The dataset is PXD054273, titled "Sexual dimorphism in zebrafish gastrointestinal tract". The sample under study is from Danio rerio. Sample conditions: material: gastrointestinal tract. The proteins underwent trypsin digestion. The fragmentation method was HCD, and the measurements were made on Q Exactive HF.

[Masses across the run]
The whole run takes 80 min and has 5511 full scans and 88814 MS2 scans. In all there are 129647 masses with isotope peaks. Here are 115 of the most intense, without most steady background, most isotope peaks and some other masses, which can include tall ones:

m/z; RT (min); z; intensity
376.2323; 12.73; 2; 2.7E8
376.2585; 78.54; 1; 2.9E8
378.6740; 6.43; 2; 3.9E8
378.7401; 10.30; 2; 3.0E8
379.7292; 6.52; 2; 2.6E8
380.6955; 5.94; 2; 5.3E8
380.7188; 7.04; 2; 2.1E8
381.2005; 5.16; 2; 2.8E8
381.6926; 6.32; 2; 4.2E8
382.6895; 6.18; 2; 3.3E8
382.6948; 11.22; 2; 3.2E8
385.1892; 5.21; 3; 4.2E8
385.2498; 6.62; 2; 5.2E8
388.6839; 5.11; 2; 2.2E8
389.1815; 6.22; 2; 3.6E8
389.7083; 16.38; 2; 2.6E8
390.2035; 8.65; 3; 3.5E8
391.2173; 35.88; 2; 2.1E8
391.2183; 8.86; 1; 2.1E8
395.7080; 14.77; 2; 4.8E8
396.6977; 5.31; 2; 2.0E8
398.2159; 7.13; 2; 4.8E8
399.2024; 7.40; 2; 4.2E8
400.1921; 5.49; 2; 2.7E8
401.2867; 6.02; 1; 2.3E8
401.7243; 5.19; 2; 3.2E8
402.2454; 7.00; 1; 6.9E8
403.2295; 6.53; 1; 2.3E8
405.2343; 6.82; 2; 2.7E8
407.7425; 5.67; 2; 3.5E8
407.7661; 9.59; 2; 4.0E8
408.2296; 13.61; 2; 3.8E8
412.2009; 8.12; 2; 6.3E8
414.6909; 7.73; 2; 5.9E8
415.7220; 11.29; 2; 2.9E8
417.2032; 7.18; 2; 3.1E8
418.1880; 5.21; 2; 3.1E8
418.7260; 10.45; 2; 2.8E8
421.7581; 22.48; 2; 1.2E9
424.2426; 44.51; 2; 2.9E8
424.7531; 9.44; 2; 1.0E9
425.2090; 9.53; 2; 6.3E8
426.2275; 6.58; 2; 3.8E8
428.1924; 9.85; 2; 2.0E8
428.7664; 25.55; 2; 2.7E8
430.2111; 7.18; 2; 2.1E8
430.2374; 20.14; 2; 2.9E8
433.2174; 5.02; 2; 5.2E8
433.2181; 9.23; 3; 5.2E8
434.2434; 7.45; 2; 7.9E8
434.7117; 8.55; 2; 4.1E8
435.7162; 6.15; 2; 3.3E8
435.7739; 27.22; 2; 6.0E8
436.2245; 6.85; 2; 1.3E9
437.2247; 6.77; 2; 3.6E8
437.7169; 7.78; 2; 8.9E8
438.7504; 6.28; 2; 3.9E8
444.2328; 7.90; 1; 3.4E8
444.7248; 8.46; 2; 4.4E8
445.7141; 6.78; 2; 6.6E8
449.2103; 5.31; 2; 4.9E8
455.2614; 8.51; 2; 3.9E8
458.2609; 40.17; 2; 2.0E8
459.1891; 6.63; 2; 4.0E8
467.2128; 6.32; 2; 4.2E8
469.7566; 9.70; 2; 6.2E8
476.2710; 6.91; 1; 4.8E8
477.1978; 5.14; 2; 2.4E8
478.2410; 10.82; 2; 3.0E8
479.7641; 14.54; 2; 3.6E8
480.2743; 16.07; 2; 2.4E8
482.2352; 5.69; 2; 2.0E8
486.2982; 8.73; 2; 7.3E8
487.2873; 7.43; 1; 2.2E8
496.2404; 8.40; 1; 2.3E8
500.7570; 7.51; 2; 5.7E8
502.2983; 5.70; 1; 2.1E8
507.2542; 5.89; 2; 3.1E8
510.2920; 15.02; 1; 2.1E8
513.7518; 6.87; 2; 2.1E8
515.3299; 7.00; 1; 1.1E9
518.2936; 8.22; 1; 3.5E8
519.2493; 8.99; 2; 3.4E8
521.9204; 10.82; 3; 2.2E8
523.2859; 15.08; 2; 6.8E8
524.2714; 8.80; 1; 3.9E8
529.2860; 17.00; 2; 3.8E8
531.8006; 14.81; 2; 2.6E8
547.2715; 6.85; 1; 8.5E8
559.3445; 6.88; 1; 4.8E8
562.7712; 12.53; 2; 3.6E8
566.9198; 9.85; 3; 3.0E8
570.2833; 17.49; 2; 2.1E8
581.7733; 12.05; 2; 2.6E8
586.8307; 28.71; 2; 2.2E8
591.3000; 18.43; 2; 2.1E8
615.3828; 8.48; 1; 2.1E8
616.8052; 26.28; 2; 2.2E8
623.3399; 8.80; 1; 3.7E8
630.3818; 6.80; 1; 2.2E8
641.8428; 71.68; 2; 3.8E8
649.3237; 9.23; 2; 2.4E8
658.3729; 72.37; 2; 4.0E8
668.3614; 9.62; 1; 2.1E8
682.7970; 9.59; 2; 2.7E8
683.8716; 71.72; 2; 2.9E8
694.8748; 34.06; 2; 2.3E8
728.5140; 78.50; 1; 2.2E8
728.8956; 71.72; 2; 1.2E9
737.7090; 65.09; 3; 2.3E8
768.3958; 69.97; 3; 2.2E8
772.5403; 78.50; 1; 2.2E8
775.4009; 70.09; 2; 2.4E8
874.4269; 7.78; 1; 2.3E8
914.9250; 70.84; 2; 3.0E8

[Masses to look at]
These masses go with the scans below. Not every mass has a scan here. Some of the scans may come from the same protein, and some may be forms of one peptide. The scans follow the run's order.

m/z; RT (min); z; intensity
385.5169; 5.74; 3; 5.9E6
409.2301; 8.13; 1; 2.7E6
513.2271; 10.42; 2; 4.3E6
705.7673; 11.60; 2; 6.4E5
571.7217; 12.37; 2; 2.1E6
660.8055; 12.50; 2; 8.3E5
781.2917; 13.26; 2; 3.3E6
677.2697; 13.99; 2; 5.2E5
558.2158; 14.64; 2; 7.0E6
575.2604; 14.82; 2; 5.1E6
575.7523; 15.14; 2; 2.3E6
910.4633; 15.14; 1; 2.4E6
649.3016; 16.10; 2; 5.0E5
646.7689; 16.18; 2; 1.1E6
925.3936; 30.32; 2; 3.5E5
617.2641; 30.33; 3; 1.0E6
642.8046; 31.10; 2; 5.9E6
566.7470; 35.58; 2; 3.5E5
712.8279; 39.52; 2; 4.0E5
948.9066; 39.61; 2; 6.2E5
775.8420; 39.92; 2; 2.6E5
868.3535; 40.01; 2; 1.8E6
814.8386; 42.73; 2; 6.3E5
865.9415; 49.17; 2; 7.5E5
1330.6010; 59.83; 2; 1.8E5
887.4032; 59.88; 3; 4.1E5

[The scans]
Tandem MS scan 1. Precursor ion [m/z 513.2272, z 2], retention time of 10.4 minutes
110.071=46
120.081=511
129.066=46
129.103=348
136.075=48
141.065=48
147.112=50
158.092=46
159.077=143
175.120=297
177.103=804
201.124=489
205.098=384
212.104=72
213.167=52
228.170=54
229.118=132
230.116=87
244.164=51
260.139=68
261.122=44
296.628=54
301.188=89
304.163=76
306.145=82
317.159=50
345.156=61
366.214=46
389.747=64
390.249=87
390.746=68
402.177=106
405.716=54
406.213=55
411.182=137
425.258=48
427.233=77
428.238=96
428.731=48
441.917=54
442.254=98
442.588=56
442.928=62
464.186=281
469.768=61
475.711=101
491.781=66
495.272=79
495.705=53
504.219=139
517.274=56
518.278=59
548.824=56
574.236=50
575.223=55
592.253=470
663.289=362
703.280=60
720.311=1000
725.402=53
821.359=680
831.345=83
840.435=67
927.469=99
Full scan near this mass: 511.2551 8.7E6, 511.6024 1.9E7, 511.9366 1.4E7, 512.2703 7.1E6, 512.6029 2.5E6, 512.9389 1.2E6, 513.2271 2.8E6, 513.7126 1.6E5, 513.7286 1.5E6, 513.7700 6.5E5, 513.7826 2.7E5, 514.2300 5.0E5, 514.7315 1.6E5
Fragment annotation:
ion	m/z
y1	175.12
y2	304.16
y4	592.25
y4 2+	296.63
y5	663.29
y6	720.31
y7	821.36
y7 2+	411.18
b2	205.10
b3	306.15
y1-NH3	158.09
y4-H2O	574.24
y4-NH3	575.22
y6-NH3	703.28
y7-H2O 2+	402.18
y8-H2O 2+	475.71
b4-H2O	345.16
a2	177.10
precursor-H2O 2+	504.22
int GA	129.07
int TG-H2O	141.07
int TG	159.08
int TGA-H2O	212.10
int TGA	230.12
imm(F)	120.08
Leading candidate: GFTGAQC(+57.02)ER (confidence 99%)

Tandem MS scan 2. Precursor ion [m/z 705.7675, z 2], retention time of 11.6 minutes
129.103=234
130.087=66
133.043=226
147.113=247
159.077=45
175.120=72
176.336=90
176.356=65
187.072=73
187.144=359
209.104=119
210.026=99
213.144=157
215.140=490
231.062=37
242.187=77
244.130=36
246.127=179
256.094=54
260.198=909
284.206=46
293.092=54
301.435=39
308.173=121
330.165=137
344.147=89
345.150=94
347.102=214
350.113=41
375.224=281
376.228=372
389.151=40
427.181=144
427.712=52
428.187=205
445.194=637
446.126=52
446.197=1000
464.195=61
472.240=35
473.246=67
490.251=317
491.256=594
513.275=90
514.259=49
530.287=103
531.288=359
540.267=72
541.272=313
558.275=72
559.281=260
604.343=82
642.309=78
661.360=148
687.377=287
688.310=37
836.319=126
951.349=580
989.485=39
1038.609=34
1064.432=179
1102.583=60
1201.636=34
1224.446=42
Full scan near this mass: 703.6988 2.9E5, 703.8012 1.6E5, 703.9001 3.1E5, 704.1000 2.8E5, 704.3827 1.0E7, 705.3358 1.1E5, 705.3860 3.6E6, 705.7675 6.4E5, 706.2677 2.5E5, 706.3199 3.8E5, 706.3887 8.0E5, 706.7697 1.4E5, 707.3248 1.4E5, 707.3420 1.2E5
Fragment annotation:
ion	m/z
y1	175.12
y3	464.20
y6	836.32
y7	951.35
y8	1064.43
b2	187.07
b3	347.10
a2	159.08
imm(C(cam))	133.04
Leading candidate: GEC(+57.02)IDENEC(+57.02)ER (confidence 90%)

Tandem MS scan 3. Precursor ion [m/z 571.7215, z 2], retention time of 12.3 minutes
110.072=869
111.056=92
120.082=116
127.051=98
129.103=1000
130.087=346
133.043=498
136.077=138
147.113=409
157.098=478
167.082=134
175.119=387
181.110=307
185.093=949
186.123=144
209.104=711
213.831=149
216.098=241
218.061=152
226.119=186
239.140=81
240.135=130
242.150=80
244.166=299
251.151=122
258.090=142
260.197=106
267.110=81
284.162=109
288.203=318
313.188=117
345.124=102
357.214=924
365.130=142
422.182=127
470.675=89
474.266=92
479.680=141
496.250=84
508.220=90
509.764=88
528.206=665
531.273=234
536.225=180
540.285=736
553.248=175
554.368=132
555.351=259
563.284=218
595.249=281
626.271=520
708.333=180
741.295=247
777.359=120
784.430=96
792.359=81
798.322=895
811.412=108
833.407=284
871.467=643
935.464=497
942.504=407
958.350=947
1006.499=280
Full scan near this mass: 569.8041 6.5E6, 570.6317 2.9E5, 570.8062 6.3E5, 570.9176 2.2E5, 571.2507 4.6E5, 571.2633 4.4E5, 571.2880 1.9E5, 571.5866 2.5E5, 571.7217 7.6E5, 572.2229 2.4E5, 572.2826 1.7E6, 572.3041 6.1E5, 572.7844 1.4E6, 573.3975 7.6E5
Fragment annotation:
ion	m/z
y1	175.12
y3	422.18
y5	626.27
y6	741.30
y7	798.32
y8	958.35
y8 2+	479.68
y9 2+	528.21
b2	185.09
b3	345.12
y8-H2O 2+	470.68
b2-H2O	167.08
a2	157.10
int GFC(+57.02)	365.13
imm(F)	120.08
imm(C(cam))	133.04
Leading candidate: SPC(+57.02)GDGFC(+57.02)SR (confidence 99%)

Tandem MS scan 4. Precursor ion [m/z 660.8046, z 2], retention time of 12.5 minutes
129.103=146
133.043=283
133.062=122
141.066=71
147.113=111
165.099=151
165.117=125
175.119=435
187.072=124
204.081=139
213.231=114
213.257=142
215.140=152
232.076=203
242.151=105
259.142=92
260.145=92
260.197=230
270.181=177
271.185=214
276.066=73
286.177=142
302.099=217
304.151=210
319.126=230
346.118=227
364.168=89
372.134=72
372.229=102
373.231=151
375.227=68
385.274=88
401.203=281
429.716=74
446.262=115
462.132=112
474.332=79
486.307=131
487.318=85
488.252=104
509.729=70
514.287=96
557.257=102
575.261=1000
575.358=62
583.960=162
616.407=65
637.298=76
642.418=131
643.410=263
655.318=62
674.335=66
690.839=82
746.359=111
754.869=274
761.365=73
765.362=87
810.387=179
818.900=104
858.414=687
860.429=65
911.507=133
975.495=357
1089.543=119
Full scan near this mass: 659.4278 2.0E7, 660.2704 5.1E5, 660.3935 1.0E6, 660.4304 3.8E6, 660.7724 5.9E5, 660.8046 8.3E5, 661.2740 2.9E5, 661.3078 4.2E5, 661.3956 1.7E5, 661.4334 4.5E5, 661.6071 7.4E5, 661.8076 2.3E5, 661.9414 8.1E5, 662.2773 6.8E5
Fragment annotation:
ion	m/z
y1	147.11
y5	637.30
y6	765.36
y8	975.50
y8 2+	488.25
y9	1089.54
b2	232.08
b3	346.12
y1-H2O	129.10
y7-H2O	860.43
a1	133.04
a2	204.08
Leading candidate: C(+57.02)ANPLQQQM(+15.99)SK (confidence 98%)

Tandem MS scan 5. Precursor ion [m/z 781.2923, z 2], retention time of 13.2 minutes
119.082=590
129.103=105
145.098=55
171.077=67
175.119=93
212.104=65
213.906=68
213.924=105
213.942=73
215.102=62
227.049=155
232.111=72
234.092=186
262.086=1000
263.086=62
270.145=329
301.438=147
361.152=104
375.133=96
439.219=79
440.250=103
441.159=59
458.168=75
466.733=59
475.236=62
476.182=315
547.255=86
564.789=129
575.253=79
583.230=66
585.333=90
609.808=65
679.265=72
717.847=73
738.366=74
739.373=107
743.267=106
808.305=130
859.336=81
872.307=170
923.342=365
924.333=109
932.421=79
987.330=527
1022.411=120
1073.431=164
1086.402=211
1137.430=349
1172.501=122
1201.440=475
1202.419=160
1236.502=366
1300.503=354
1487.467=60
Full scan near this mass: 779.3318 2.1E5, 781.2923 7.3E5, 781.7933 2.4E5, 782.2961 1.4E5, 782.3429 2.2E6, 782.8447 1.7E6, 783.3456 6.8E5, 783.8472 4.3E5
Fragment annotation:
ion	m/z
y1	175.12
y4	583.23
y5	743.27
y6	872.31
y7	987.33
y8	1086.40
y9	1201.44
y10	1300.50
b2	262.09
b3	361.15
b4	476.18
b5	575.25
y5-CH4SO	679.27
y6-CH4SO	808.31
y7-CH4SO	923.34
y8-CH4SO	1022.41
y9-CH4SO	1137.43
y10-CH4SO	1236.50
b4-H2O	458.17
a2	234.09
a5	547.26
int VD	215.10
int C(+57.02)VD	375.13
Leading candidate: TC(+57.02)VDVDEC(+57.02)M(+15.99)M(+15.99)NR (confidence 99%)

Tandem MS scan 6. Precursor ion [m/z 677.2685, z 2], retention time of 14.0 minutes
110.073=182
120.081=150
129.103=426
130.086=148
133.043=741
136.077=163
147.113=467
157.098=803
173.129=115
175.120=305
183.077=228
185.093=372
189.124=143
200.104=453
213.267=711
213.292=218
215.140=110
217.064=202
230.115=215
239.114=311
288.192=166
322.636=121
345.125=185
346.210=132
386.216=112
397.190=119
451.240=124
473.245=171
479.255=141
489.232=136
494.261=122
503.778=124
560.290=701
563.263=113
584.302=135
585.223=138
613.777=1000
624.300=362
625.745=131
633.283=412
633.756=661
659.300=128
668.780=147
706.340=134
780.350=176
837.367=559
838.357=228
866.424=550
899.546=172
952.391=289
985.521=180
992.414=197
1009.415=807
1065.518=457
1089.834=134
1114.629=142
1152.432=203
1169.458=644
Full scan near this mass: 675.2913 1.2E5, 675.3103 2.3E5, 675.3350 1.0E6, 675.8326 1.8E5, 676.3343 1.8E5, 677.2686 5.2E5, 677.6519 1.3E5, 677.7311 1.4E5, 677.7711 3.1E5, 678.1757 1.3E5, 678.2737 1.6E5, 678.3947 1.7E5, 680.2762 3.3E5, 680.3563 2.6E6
Against scan 3, this peptide measures about 211.09 Da heavier. Shared peaks include scan 3's b2 and b3. Moved by the same mass: that scan's y1 to 386.22 (y3 here), y3 to 633.28 (y5 here), y5 to 837.37 (y7 here), y6 to 952.39 (y8 here), y7 to 1009.42 (y9 here).
Fragment annotation:
ion	m/z
y2	230.12
y3	386.22
y4	473.25
y5	633.28
y6	780.35
y7	837.37
y8	952.39
y9	1009.42
y10	1169.46
y10 2+	585.22
y11 2+	633.76
b2	185.09
b3	345.13
y10-NH3	1152.43
a2	157.10
imm(F)	120.08
imm(C(cam))	133.04
Leading candidate: SPC(+57.02)GDGFC(+57.02)SRPN (confidence 99%)

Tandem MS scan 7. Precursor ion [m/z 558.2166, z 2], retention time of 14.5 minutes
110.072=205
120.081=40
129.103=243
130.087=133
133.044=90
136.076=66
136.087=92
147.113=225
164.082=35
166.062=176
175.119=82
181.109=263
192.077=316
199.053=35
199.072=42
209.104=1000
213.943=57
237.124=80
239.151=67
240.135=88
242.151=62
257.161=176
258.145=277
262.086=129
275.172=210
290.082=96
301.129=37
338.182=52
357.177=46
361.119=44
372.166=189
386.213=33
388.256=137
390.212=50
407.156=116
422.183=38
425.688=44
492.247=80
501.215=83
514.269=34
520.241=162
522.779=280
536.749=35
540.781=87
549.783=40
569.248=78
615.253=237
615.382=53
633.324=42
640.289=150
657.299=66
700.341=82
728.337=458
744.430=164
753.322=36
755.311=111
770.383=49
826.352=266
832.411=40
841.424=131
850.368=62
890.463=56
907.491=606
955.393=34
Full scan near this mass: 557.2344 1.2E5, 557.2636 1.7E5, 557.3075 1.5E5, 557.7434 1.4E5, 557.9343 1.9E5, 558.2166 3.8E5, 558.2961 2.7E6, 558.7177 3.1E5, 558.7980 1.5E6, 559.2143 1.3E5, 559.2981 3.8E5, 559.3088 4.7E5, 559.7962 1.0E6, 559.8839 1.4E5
Fragment annotation:
ion	m/z
y1	175.12
y3	422.18
y4	569.25
y5	640.29
y6	755.31
y7	826.35
y8	955.39
b2	290.08
b3	361.12
a1	133.04
a2	262.09
imm(F)	120.08
Leading candidate: C(+57.02)EADAFC(+57.02)SR (confidence 90%)
Apparently also in the isolation window: AHYENIIQK [z=2] - y1 147.11, b2 209.10, y2 275.17, b3 372.17, y3 388.26, b5 615.25, y5 615.38, b6 728.34, y6 744.43, b7 841.42, y7 907.49

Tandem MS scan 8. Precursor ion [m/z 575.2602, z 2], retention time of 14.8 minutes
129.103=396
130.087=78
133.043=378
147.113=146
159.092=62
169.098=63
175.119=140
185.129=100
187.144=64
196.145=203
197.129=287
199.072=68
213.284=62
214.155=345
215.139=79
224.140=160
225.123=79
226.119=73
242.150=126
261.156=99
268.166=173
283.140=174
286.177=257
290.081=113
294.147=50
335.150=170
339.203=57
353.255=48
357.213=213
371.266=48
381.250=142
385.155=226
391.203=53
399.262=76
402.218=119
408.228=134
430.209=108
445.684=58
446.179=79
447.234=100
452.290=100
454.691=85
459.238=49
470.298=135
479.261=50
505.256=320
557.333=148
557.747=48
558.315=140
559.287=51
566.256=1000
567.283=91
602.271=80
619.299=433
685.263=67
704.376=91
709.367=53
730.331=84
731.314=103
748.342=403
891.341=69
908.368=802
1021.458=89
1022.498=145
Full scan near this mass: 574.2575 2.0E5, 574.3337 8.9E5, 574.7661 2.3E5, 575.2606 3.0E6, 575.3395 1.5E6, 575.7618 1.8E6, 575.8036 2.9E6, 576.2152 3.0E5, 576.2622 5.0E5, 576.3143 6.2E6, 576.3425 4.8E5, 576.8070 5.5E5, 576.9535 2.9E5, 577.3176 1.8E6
Fragment annotation:
ion	m/z
y1	175.12
y2	335.15
y4	505.26
y5	619.30
y6	748.34
y7	908.37
y7 2+	454.69
y8	1021.46
b2	242.15
y5-NH3	602.27
y6-H2O	730.33
y6-NH3	731.31
y7-NH3	891.34
y7-H2O 2+	445.68
y7-NH3 2+	446.18
b2-H2O	224.14
b2-NH3	225.12
b3-NH3	385.16
b6-NH3	685.26
a2	214.16
precursor-H2O 2+	566.26
int C(+57.02)E	290.08
imm(C(cam))	133.04
Leading candidate: QLC(+57.02)ENGLC(+57.02)R (confidence 99%)

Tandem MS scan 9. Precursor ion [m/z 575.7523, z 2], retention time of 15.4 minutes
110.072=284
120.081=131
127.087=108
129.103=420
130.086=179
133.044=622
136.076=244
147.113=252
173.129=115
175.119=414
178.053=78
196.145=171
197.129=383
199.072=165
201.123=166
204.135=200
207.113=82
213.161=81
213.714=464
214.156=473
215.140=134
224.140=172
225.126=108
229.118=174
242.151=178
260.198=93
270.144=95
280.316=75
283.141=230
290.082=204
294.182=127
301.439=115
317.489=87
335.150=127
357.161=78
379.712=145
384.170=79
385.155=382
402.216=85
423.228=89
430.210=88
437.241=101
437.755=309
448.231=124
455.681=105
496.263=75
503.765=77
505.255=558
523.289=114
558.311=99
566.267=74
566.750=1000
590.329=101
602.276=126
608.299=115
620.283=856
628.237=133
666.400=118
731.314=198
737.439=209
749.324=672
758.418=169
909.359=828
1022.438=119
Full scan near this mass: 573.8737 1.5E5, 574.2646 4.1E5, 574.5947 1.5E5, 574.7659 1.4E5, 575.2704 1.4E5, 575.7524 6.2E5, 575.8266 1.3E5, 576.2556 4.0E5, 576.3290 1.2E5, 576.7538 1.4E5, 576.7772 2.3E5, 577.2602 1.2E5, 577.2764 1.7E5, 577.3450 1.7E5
Against scan 8, this peptide measures about 0.98 Da heavier. Shared peaks include that scan's b2, y1, y2 and y4. Moved by the same mass: scan 8's y5 to 620.28, y6 to 749.32, y7 to 909.36, y8 to 1022.44.
Fragment annotation:
ion	m/z
y1	175.12
y2	335.15
y3	448.23
y4	505.26
y5	620.28
y6	749.32
y7	909.36
y8	1022.44
b2	242.15
y6-H2O	731.31
b2-H2O	224.14
b2-NH3	225.13
b3-H2O	384.17
b3-NH3	385.16
b5-H2O	628.24
a2	214.16
precursor-H2O 2+	566.75
int C(+57.02)E	290.08
imm(C(cam))	133.04
Leading candidate: QLC(+57.02)EN(+0.98)GLC(+57.02)R (confidence 99%)

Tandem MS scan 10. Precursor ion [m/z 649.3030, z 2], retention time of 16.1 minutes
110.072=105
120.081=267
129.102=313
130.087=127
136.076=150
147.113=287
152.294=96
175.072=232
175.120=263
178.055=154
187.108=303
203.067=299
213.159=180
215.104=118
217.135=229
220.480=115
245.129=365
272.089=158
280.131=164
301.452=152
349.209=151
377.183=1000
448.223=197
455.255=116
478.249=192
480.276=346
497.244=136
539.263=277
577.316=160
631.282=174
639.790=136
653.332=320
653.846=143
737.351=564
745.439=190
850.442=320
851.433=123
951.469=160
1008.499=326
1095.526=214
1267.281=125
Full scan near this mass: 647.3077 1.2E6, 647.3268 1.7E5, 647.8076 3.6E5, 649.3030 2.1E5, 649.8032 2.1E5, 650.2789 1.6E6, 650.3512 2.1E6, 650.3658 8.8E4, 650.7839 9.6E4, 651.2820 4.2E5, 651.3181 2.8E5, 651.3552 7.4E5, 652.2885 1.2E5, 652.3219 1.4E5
Fragment annotation:
ion	m/z
y1	147.11
y3	349.21
y4	478.25
y5	577.32
y6	737.35
y7	850.44
y8	951.47
y9	1008.50
y10	1095.53
b2	203.07
y1-H2O	129.10
y1-NH3	130.09
y10-H2O 2+	539.26
b3-H2O	272.09
a2	175.07
Leading candidate: DSSGTLC(+57.02)VETTK (confidence 99%)

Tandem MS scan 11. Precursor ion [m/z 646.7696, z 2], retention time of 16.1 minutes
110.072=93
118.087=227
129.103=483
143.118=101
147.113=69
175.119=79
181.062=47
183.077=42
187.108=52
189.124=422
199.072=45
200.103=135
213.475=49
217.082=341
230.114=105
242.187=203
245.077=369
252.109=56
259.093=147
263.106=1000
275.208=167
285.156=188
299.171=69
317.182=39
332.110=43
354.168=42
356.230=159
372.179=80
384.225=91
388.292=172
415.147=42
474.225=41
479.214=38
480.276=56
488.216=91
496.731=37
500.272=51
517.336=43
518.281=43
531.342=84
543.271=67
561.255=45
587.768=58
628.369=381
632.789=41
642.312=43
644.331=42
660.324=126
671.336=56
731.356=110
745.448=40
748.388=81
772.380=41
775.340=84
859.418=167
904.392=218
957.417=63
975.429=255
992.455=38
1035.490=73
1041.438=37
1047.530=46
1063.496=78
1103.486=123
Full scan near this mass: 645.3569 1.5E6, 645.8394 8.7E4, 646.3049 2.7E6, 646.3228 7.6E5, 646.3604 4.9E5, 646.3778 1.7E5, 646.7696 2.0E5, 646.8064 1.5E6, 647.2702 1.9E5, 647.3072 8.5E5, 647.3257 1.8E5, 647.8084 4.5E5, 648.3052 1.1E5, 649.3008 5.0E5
Fragment annotation:
ion	m/z
y1	147.11
y8	1041.44
b2	252.11
y1-H2O	129.10
imm(H)	110.07
Leading candidate: HNAYC(+57.02)C(+57.02)PGWK (confidence 60%)

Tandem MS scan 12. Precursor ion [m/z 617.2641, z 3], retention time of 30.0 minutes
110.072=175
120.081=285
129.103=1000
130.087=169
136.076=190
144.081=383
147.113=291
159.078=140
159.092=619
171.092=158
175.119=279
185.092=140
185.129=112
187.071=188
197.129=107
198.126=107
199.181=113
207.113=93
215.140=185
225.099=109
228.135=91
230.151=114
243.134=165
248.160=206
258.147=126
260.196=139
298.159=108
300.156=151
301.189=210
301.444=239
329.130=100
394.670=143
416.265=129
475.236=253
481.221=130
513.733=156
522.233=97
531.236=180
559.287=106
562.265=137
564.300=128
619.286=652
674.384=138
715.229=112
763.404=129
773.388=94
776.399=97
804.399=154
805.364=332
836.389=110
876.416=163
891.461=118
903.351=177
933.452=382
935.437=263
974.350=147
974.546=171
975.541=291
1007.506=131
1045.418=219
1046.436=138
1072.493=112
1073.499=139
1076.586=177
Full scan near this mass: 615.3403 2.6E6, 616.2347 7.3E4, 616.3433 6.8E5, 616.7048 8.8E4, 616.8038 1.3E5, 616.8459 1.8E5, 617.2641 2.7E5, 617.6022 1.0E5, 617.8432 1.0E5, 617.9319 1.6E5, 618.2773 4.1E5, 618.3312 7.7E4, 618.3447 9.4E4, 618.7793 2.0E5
Fragment annotation:
ion	m/z
y1	147.11
y4	475.24
y5	562.27
y6	619.29
y7	805.36
y8	876.42
y11 2+	559.29
b2	225.10
b8	903.35
b10	1045.42
y1-H2O	129.10
y1-NH3	130.09
y7-NH3 2+	394.67
b6-H2O	715.23
int PC(+57.02)A	329.13
imm(H)	110.07
imm(W)	159.09
Leading candidate: SHC(+57.02)C(+57.02)STLGAAWGSPC(+57.02)AK (confidence 99%)

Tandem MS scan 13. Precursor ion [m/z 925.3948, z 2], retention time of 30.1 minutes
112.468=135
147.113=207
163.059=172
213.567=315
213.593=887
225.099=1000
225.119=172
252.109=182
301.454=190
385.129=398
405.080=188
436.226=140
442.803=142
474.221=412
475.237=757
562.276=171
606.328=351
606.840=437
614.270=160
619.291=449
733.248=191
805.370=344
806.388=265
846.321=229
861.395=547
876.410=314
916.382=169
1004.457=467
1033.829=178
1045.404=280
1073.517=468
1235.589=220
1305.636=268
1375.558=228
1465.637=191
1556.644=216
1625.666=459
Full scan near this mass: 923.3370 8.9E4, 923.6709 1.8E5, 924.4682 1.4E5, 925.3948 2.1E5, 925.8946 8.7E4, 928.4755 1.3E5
Same neutral mass as scan 12, at another charge and at about the same time. Recurring here: scan 12's b2, b10, y1, y4, y5, y6, y7 and y8.
Fragment annotation:
ion	m/z
y1	147.11
y4	475.24
y5	562.28
y6	619.29
y7	805.37
y8	876.41
y9 2+	474.22
y10	1004.46
y13	1305.64
y14	1465.64
y15	1625.67
b2	225.10
b3	385.13
b6	733.25
b7	846.32
b10	1045.40
b13	1375.56
precursor-H2O 2+	916.38
Leading candidate: SHC(+57.02)C(+57.02)STLGAAWGSPC(+57.02)AK (confidence 99%)

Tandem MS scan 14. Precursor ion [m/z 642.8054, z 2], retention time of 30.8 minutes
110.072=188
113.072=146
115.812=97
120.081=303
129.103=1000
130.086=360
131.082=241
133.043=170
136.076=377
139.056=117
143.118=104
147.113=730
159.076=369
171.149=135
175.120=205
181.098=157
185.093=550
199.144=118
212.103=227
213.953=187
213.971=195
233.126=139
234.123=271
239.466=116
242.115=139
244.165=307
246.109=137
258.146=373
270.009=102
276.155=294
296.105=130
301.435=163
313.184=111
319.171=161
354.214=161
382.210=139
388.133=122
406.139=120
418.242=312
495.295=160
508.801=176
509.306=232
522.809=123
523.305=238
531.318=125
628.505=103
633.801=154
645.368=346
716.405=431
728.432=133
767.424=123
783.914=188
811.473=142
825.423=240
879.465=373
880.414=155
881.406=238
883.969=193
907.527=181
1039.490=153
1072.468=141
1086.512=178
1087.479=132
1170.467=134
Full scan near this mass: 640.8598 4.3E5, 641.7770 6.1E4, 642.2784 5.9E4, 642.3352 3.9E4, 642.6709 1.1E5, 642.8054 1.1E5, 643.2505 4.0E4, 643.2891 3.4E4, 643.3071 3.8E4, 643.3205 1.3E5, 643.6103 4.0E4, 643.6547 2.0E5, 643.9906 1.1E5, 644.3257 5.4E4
Fragment annotation:
ion	m/z
y1	175.12
y3	319.17
y4	418.24
y5	531.32
y6	645.37
y7	716.41
y8	879.47
y9	1039.49
b2	159.08
b3	246.11
b4	406.14
b4-H2O	388.13
a2	131.08
precursor-H2O 2+	633.80
imm(C(cam))	133.04
imm(Y)	136.08
Leading candidate: TGSC(+57.02)YANIVSGR (confidence 99%)

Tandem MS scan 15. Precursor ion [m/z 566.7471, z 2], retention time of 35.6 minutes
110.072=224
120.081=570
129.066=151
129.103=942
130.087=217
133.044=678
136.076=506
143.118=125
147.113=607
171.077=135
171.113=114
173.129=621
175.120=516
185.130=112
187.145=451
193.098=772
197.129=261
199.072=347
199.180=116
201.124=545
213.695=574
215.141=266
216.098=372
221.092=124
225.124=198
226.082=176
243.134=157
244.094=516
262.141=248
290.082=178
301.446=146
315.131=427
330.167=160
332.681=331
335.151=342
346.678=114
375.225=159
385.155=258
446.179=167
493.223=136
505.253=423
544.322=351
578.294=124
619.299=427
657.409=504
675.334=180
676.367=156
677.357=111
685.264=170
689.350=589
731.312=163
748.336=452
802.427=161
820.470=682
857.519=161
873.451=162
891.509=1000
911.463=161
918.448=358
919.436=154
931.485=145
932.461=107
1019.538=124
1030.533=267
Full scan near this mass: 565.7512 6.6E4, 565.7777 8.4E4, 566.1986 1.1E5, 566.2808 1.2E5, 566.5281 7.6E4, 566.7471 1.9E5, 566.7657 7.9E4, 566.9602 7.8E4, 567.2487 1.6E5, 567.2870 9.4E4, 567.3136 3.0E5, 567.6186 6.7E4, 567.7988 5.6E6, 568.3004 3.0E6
Relative to scan 8, the neutral mass is about 17.03 Da lighter. Shared peaks include scan 8's y1, y2, y4, y5 and y6. Moved by the same mass: scan 8's b2 to 225.12.
Fragment annotation:
ion	m/z
y1	175.12
y2	335.15
y4	505.25
y5	619.30
y6	748.34
b2	225.12
b3	385.16
b6	685.26
y6-NH3	731.31
y7-NH3 2+	446.18
a2	197.13
imm(C(cam))	133.04
Leading candidate: (-17.03)-QLC(+57.02)ENGLC(+57.02)R (confidence 99%)

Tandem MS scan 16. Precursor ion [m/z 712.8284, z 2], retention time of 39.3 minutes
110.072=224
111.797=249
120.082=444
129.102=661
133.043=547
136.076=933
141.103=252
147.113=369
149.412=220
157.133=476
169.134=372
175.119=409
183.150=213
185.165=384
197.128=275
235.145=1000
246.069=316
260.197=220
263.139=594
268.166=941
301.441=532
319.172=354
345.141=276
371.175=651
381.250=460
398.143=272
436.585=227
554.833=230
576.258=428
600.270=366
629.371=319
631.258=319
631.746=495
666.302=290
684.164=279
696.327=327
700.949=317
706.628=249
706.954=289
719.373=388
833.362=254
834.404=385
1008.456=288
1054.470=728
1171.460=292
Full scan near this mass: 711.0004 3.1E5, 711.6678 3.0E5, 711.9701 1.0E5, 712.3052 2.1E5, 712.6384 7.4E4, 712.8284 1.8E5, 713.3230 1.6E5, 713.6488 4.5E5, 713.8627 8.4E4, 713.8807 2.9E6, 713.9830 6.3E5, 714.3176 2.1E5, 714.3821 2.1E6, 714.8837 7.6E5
Fragment annotation:
ion	m/z
y1	175.12
y3	319.17
y7	719.37
y8	834.40
y10	1054.47
b3	371.18
a1	133.04
int PLG	268.17
imm(Y)	136.08
Leading candidate: C(+57.02)PLGYDTALDGSR (confidence 75%)

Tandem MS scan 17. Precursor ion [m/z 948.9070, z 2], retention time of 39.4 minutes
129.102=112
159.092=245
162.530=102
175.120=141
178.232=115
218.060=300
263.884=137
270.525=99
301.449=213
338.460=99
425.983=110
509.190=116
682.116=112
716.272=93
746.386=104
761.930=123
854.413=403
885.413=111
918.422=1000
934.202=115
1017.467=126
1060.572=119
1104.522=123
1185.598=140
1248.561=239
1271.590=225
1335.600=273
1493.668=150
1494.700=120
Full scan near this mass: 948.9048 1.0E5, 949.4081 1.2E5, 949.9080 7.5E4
Fragment annotation:
ion	m/z
y1	175.12
y7	918.42
y8	1017.47
y9	1104.52
y11	1248.56
y12	1335.60
y14	1493.67
b2	218.06
y7-CH4SO	854.41
imm(W)	159.09
Leading candidate: GC(+57.02)WSASGSSVPEM(+15.99)C(+57.02)PIR (confidence 99%)

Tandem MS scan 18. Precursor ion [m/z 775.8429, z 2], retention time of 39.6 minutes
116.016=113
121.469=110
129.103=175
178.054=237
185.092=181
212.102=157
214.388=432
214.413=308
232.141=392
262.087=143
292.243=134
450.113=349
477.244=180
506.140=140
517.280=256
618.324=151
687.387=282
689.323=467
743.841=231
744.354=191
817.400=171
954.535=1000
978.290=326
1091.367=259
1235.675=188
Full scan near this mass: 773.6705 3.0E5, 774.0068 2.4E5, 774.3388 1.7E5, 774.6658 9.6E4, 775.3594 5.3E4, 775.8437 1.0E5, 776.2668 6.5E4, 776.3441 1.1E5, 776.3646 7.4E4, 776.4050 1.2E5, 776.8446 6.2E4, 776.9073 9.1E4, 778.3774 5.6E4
Fragment annotation:
ion	m/z
y2	232.14
y5	517.28
y7	687.39
y10	954.54
b3	450.11
a2	262.09
precursor-CH4SO 2+	743.84
Leading candidate: C(+57.02)EC(+57.02)M(+15.99)PGLAVGLDGR (confidence 90%)

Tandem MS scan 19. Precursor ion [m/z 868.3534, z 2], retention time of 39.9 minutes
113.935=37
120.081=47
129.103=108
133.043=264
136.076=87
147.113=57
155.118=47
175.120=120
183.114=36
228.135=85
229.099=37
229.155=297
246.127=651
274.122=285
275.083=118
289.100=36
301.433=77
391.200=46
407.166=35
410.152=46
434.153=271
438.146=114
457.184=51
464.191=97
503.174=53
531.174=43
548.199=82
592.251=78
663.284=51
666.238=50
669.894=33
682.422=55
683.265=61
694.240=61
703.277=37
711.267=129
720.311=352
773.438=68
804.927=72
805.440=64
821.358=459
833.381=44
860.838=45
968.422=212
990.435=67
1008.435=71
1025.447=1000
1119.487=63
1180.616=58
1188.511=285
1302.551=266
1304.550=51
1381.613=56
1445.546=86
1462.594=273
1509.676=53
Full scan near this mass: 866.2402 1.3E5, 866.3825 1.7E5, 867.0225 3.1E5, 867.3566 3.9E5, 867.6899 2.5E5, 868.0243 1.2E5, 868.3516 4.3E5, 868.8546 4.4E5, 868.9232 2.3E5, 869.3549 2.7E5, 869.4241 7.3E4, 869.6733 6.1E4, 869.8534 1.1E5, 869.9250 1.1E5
Compared with scan 1, the neutral mass is about 710.25 Da heavier. The peaks in common include scan 1's y1, y4, y5, y6 and y7.
Fragment annotation:
ion	m/z
y1	175.12
y3	464.19
y4	592.25
y5	663.28
y6	720.31
y7	821.36
y8	968.42
y9	1025.45
y10	1188.51
y11	1302.55
y12	1462.59
b2	274.12
b3	434.15
b4	548.20
b5	711.27
y6-NH3	703.28
y9-NH3	1008.44
y12-NH3	1445.55
b4-NH3	531.17
b5-NH3	694.24
a1	133.04
a2	246.13
a5	683.27
int C(+57.02)N	275.08
int C(+57.02)NY	438.15
imm(F)	120.08
imm(Y)	136.08
Leading candidate: C(+57.02)LC(+57.02)NYGFTGAQC(+57.02)ER (confidence 99%)

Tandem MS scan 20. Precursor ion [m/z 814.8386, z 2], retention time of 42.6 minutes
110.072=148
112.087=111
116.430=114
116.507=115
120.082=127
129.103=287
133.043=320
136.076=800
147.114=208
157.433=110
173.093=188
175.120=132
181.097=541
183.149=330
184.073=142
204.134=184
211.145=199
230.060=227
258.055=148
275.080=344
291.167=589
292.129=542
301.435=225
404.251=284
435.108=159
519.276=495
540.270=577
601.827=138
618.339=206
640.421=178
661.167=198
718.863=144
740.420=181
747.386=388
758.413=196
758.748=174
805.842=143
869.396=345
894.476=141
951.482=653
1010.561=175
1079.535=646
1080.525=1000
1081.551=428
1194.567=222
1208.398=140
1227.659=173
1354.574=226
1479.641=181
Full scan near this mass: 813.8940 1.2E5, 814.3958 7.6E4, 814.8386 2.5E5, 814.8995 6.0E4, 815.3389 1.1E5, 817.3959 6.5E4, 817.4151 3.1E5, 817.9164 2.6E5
Fragment annotation:
ion	m/z
y1	147.11
y2	204.13
y3	291.17
y4	404.25
y5	519.28
y6	618.34
y7	747.39
y9	951.48
y10	1080.53
y11	1194.57
y12	1354.57
b2	275.08
b3	435.11
y1-H2O	129.10
b2-NH3	258.06
b5-NH3	661.17
b10-NH3	1208.40
a1	133.04
precursor-H2O 2+	805.84
imm(F)	120.08
Leading candidate: C(+57.02)NC(+57.02)NEGFEVDISGK (confidence 99%)

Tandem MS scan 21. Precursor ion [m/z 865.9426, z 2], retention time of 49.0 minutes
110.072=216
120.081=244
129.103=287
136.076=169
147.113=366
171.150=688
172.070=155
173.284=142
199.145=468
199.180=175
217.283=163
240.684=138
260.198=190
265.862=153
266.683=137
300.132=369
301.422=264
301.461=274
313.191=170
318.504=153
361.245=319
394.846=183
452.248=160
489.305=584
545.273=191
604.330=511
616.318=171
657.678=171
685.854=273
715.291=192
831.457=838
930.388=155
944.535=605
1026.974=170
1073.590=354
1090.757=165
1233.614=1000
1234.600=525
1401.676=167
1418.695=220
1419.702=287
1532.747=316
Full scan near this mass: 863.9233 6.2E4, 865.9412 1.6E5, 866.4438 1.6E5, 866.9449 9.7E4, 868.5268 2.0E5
Fragment annotation:
ion	m/z
y1	147.11
y2	260.20
y3	361.25
y5	489.31
y6	604.33
y8	831.46
y9	944.54
y10	1073.59
y11	1233.61
y13	1418.70
y14	1532.75
b2	199.15
b3	313.19
y1-H2O	129.10
y13-NH3	1401.68
a2	171.15
int NGQ	300.13
y13 M+1	1419.70
Leading candidate: VVNGQC(+57.02)EININ(+0.98)GATLK (confidence 99%)

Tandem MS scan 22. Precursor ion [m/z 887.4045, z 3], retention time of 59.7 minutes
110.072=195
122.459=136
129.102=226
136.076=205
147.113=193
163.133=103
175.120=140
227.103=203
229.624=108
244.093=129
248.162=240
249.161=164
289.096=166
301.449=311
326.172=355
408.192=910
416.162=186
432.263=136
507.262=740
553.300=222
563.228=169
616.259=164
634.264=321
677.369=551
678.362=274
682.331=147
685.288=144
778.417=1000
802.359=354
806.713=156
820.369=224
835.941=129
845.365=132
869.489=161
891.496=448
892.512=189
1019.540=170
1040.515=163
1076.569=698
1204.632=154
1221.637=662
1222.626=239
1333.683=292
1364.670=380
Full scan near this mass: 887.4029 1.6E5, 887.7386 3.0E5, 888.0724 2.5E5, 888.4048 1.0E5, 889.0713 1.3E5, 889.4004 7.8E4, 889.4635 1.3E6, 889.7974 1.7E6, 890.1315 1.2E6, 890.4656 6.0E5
Fragment annotation:
ion	m/z
y1	147.11
y2	248.16
y3	408.19
y4	507.26
y6	677.37
y7	778.42
y8	891.50
y9	1019.54
y10	1076.57
y11	1204.63
y12	1364.67
b4	416.16
b5	563.23
b6	634.26
b8	820.37
y1-H2O	129.10
b6-H2O	616.26
b8-H2O	802.36
int C(+57.02)Q	289.10
Leading candidate: TGPC(+57.02)FASVSNQM(+15.99)C(+57.02)QGQLTGIVC(+57.02)TK (confidence 99%)

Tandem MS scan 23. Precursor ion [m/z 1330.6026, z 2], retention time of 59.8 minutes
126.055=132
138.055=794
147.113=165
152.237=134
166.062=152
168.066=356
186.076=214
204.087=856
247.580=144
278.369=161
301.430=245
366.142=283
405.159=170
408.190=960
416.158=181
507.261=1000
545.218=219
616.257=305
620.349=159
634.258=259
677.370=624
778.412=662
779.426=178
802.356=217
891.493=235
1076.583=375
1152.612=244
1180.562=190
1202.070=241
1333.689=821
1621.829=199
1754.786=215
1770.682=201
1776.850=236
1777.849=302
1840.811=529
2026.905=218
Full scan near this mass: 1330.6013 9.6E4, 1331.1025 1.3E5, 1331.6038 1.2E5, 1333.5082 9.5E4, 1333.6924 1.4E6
The same neutral mass as scan 22, at another charge and at about the same time. Recurring here: that scan's b6, y1, y3, y4, y6, y7, y8 and y10.
Fragment annotation:
ion	m/z
y1	147.11
y3	408.19
y4	507.26
y5	620.35
y6	677.37
y7	778.41
y8	891.49
y10	1076.58
y16	1840.81
y18	2026.91
b4	416.16
b6	634.26
b5-H2O	545.22
b6-H2O	616.26
b8-H2O	802.36
int PC(+57.02)F	405.16
Leading candidate: TGPC(+57.02)FASVSNQM(+15.99)C(+57.02)QGQLTGIVC(+57.02)TK (confidence 90%)

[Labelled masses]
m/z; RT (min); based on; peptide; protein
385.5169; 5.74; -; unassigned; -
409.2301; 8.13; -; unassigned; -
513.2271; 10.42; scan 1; GFTGAQC(+57.02)ER; fbn1
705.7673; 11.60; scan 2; GEC(+57.02)IDENEC(+57.02)ER; fbn1
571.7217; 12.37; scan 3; SPC(+57.02)GDGFC(+57.02)SR; fbn1
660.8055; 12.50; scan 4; C(+57.02)ANPLQQQM(+15.99)SK; fbn1
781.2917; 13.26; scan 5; TC(+57.02)VDVDEC(+57.02)M(+15.99)M(+15.99)NR; fbn1
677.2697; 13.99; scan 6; SPC(+57.02)GDGFC(+57.02)SRPN; fbn1
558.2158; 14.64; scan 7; C(+57.02)EADAFC(+57.02)SR; fbn1
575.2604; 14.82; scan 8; QLC(+57.02)ENGLC(+57.02)R; fbn1
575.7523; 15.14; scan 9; QLC(+57.02)EN(+0.98)GLC(+57.02)R; fbn1
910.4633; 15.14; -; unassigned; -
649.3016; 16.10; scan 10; DSSGTLC(+57.02)VETTK; fbn1
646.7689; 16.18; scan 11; HNAYC(+57.02)C(+57.02)PGWK (uncertain); fbn1, if the peptide is right
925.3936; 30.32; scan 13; SHC(+57.02)C(+57.02)STLGAAWGSPC(+57.02)AK; fbn1
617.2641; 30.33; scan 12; SHC(+57.02)C(+57.02)STLGAAWGSPC(+57.02)AK; fbn1
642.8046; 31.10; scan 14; TGSC(+57.02)YANIVSGR; fbn1
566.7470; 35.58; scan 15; (-17.03)-QLC(+57.02)ENGLC(+57.02)R; fbn1
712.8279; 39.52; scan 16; C(+57.02)PLGYDTALDGSR (uncertain); fbn1, if the peptide is right
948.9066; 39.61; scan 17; GC(+57.02)WSASGSSVPEM(+15.99)C(+57.02)PIR; fbn1
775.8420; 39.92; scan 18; C(+57.02)EC(+57.02)M(+15.99)PGLAVGLDGR; fbn1
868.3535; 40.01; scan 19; C(+57.02)LC(+57.02)NYGFTGAQC(+57.02)ER; fbn1
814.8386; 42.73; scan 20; C(+57.02)NC(+57.02)NEGFEVDISGK; fbn1
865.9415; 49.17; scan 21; VVNGQC(+57.02)EININ(+0.98)GATLK; fbn1
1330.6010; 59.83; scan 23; TGPC(+57.02)FASVSNQM(+15.99)C(+57.02)QGQLTGIVC(+57.02)TK; fbn1
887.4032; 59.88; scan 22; TGPC(+57.02)FASVSNQM(+15.99)C(+57.02)QGQLTGIVC(+57.02)TK; fbn1

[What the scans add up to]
- Scans 1, 2, 3, 4, 5, 6, 7, 8, 9, 10, 12, 13, 14, 15, 17, 18, 19, 20, 21, 22 and 23: 17 peptides of Fibrillin-1 (fbn1, A0AC58HW06). These scans cover residues 100-111, 179-192, 196-219, 346-368, 377-393, 527-537, 678-691, 789-823, 880-891 and 898-939 of its 2898 residues. Scans 11 and 16 may belong here too.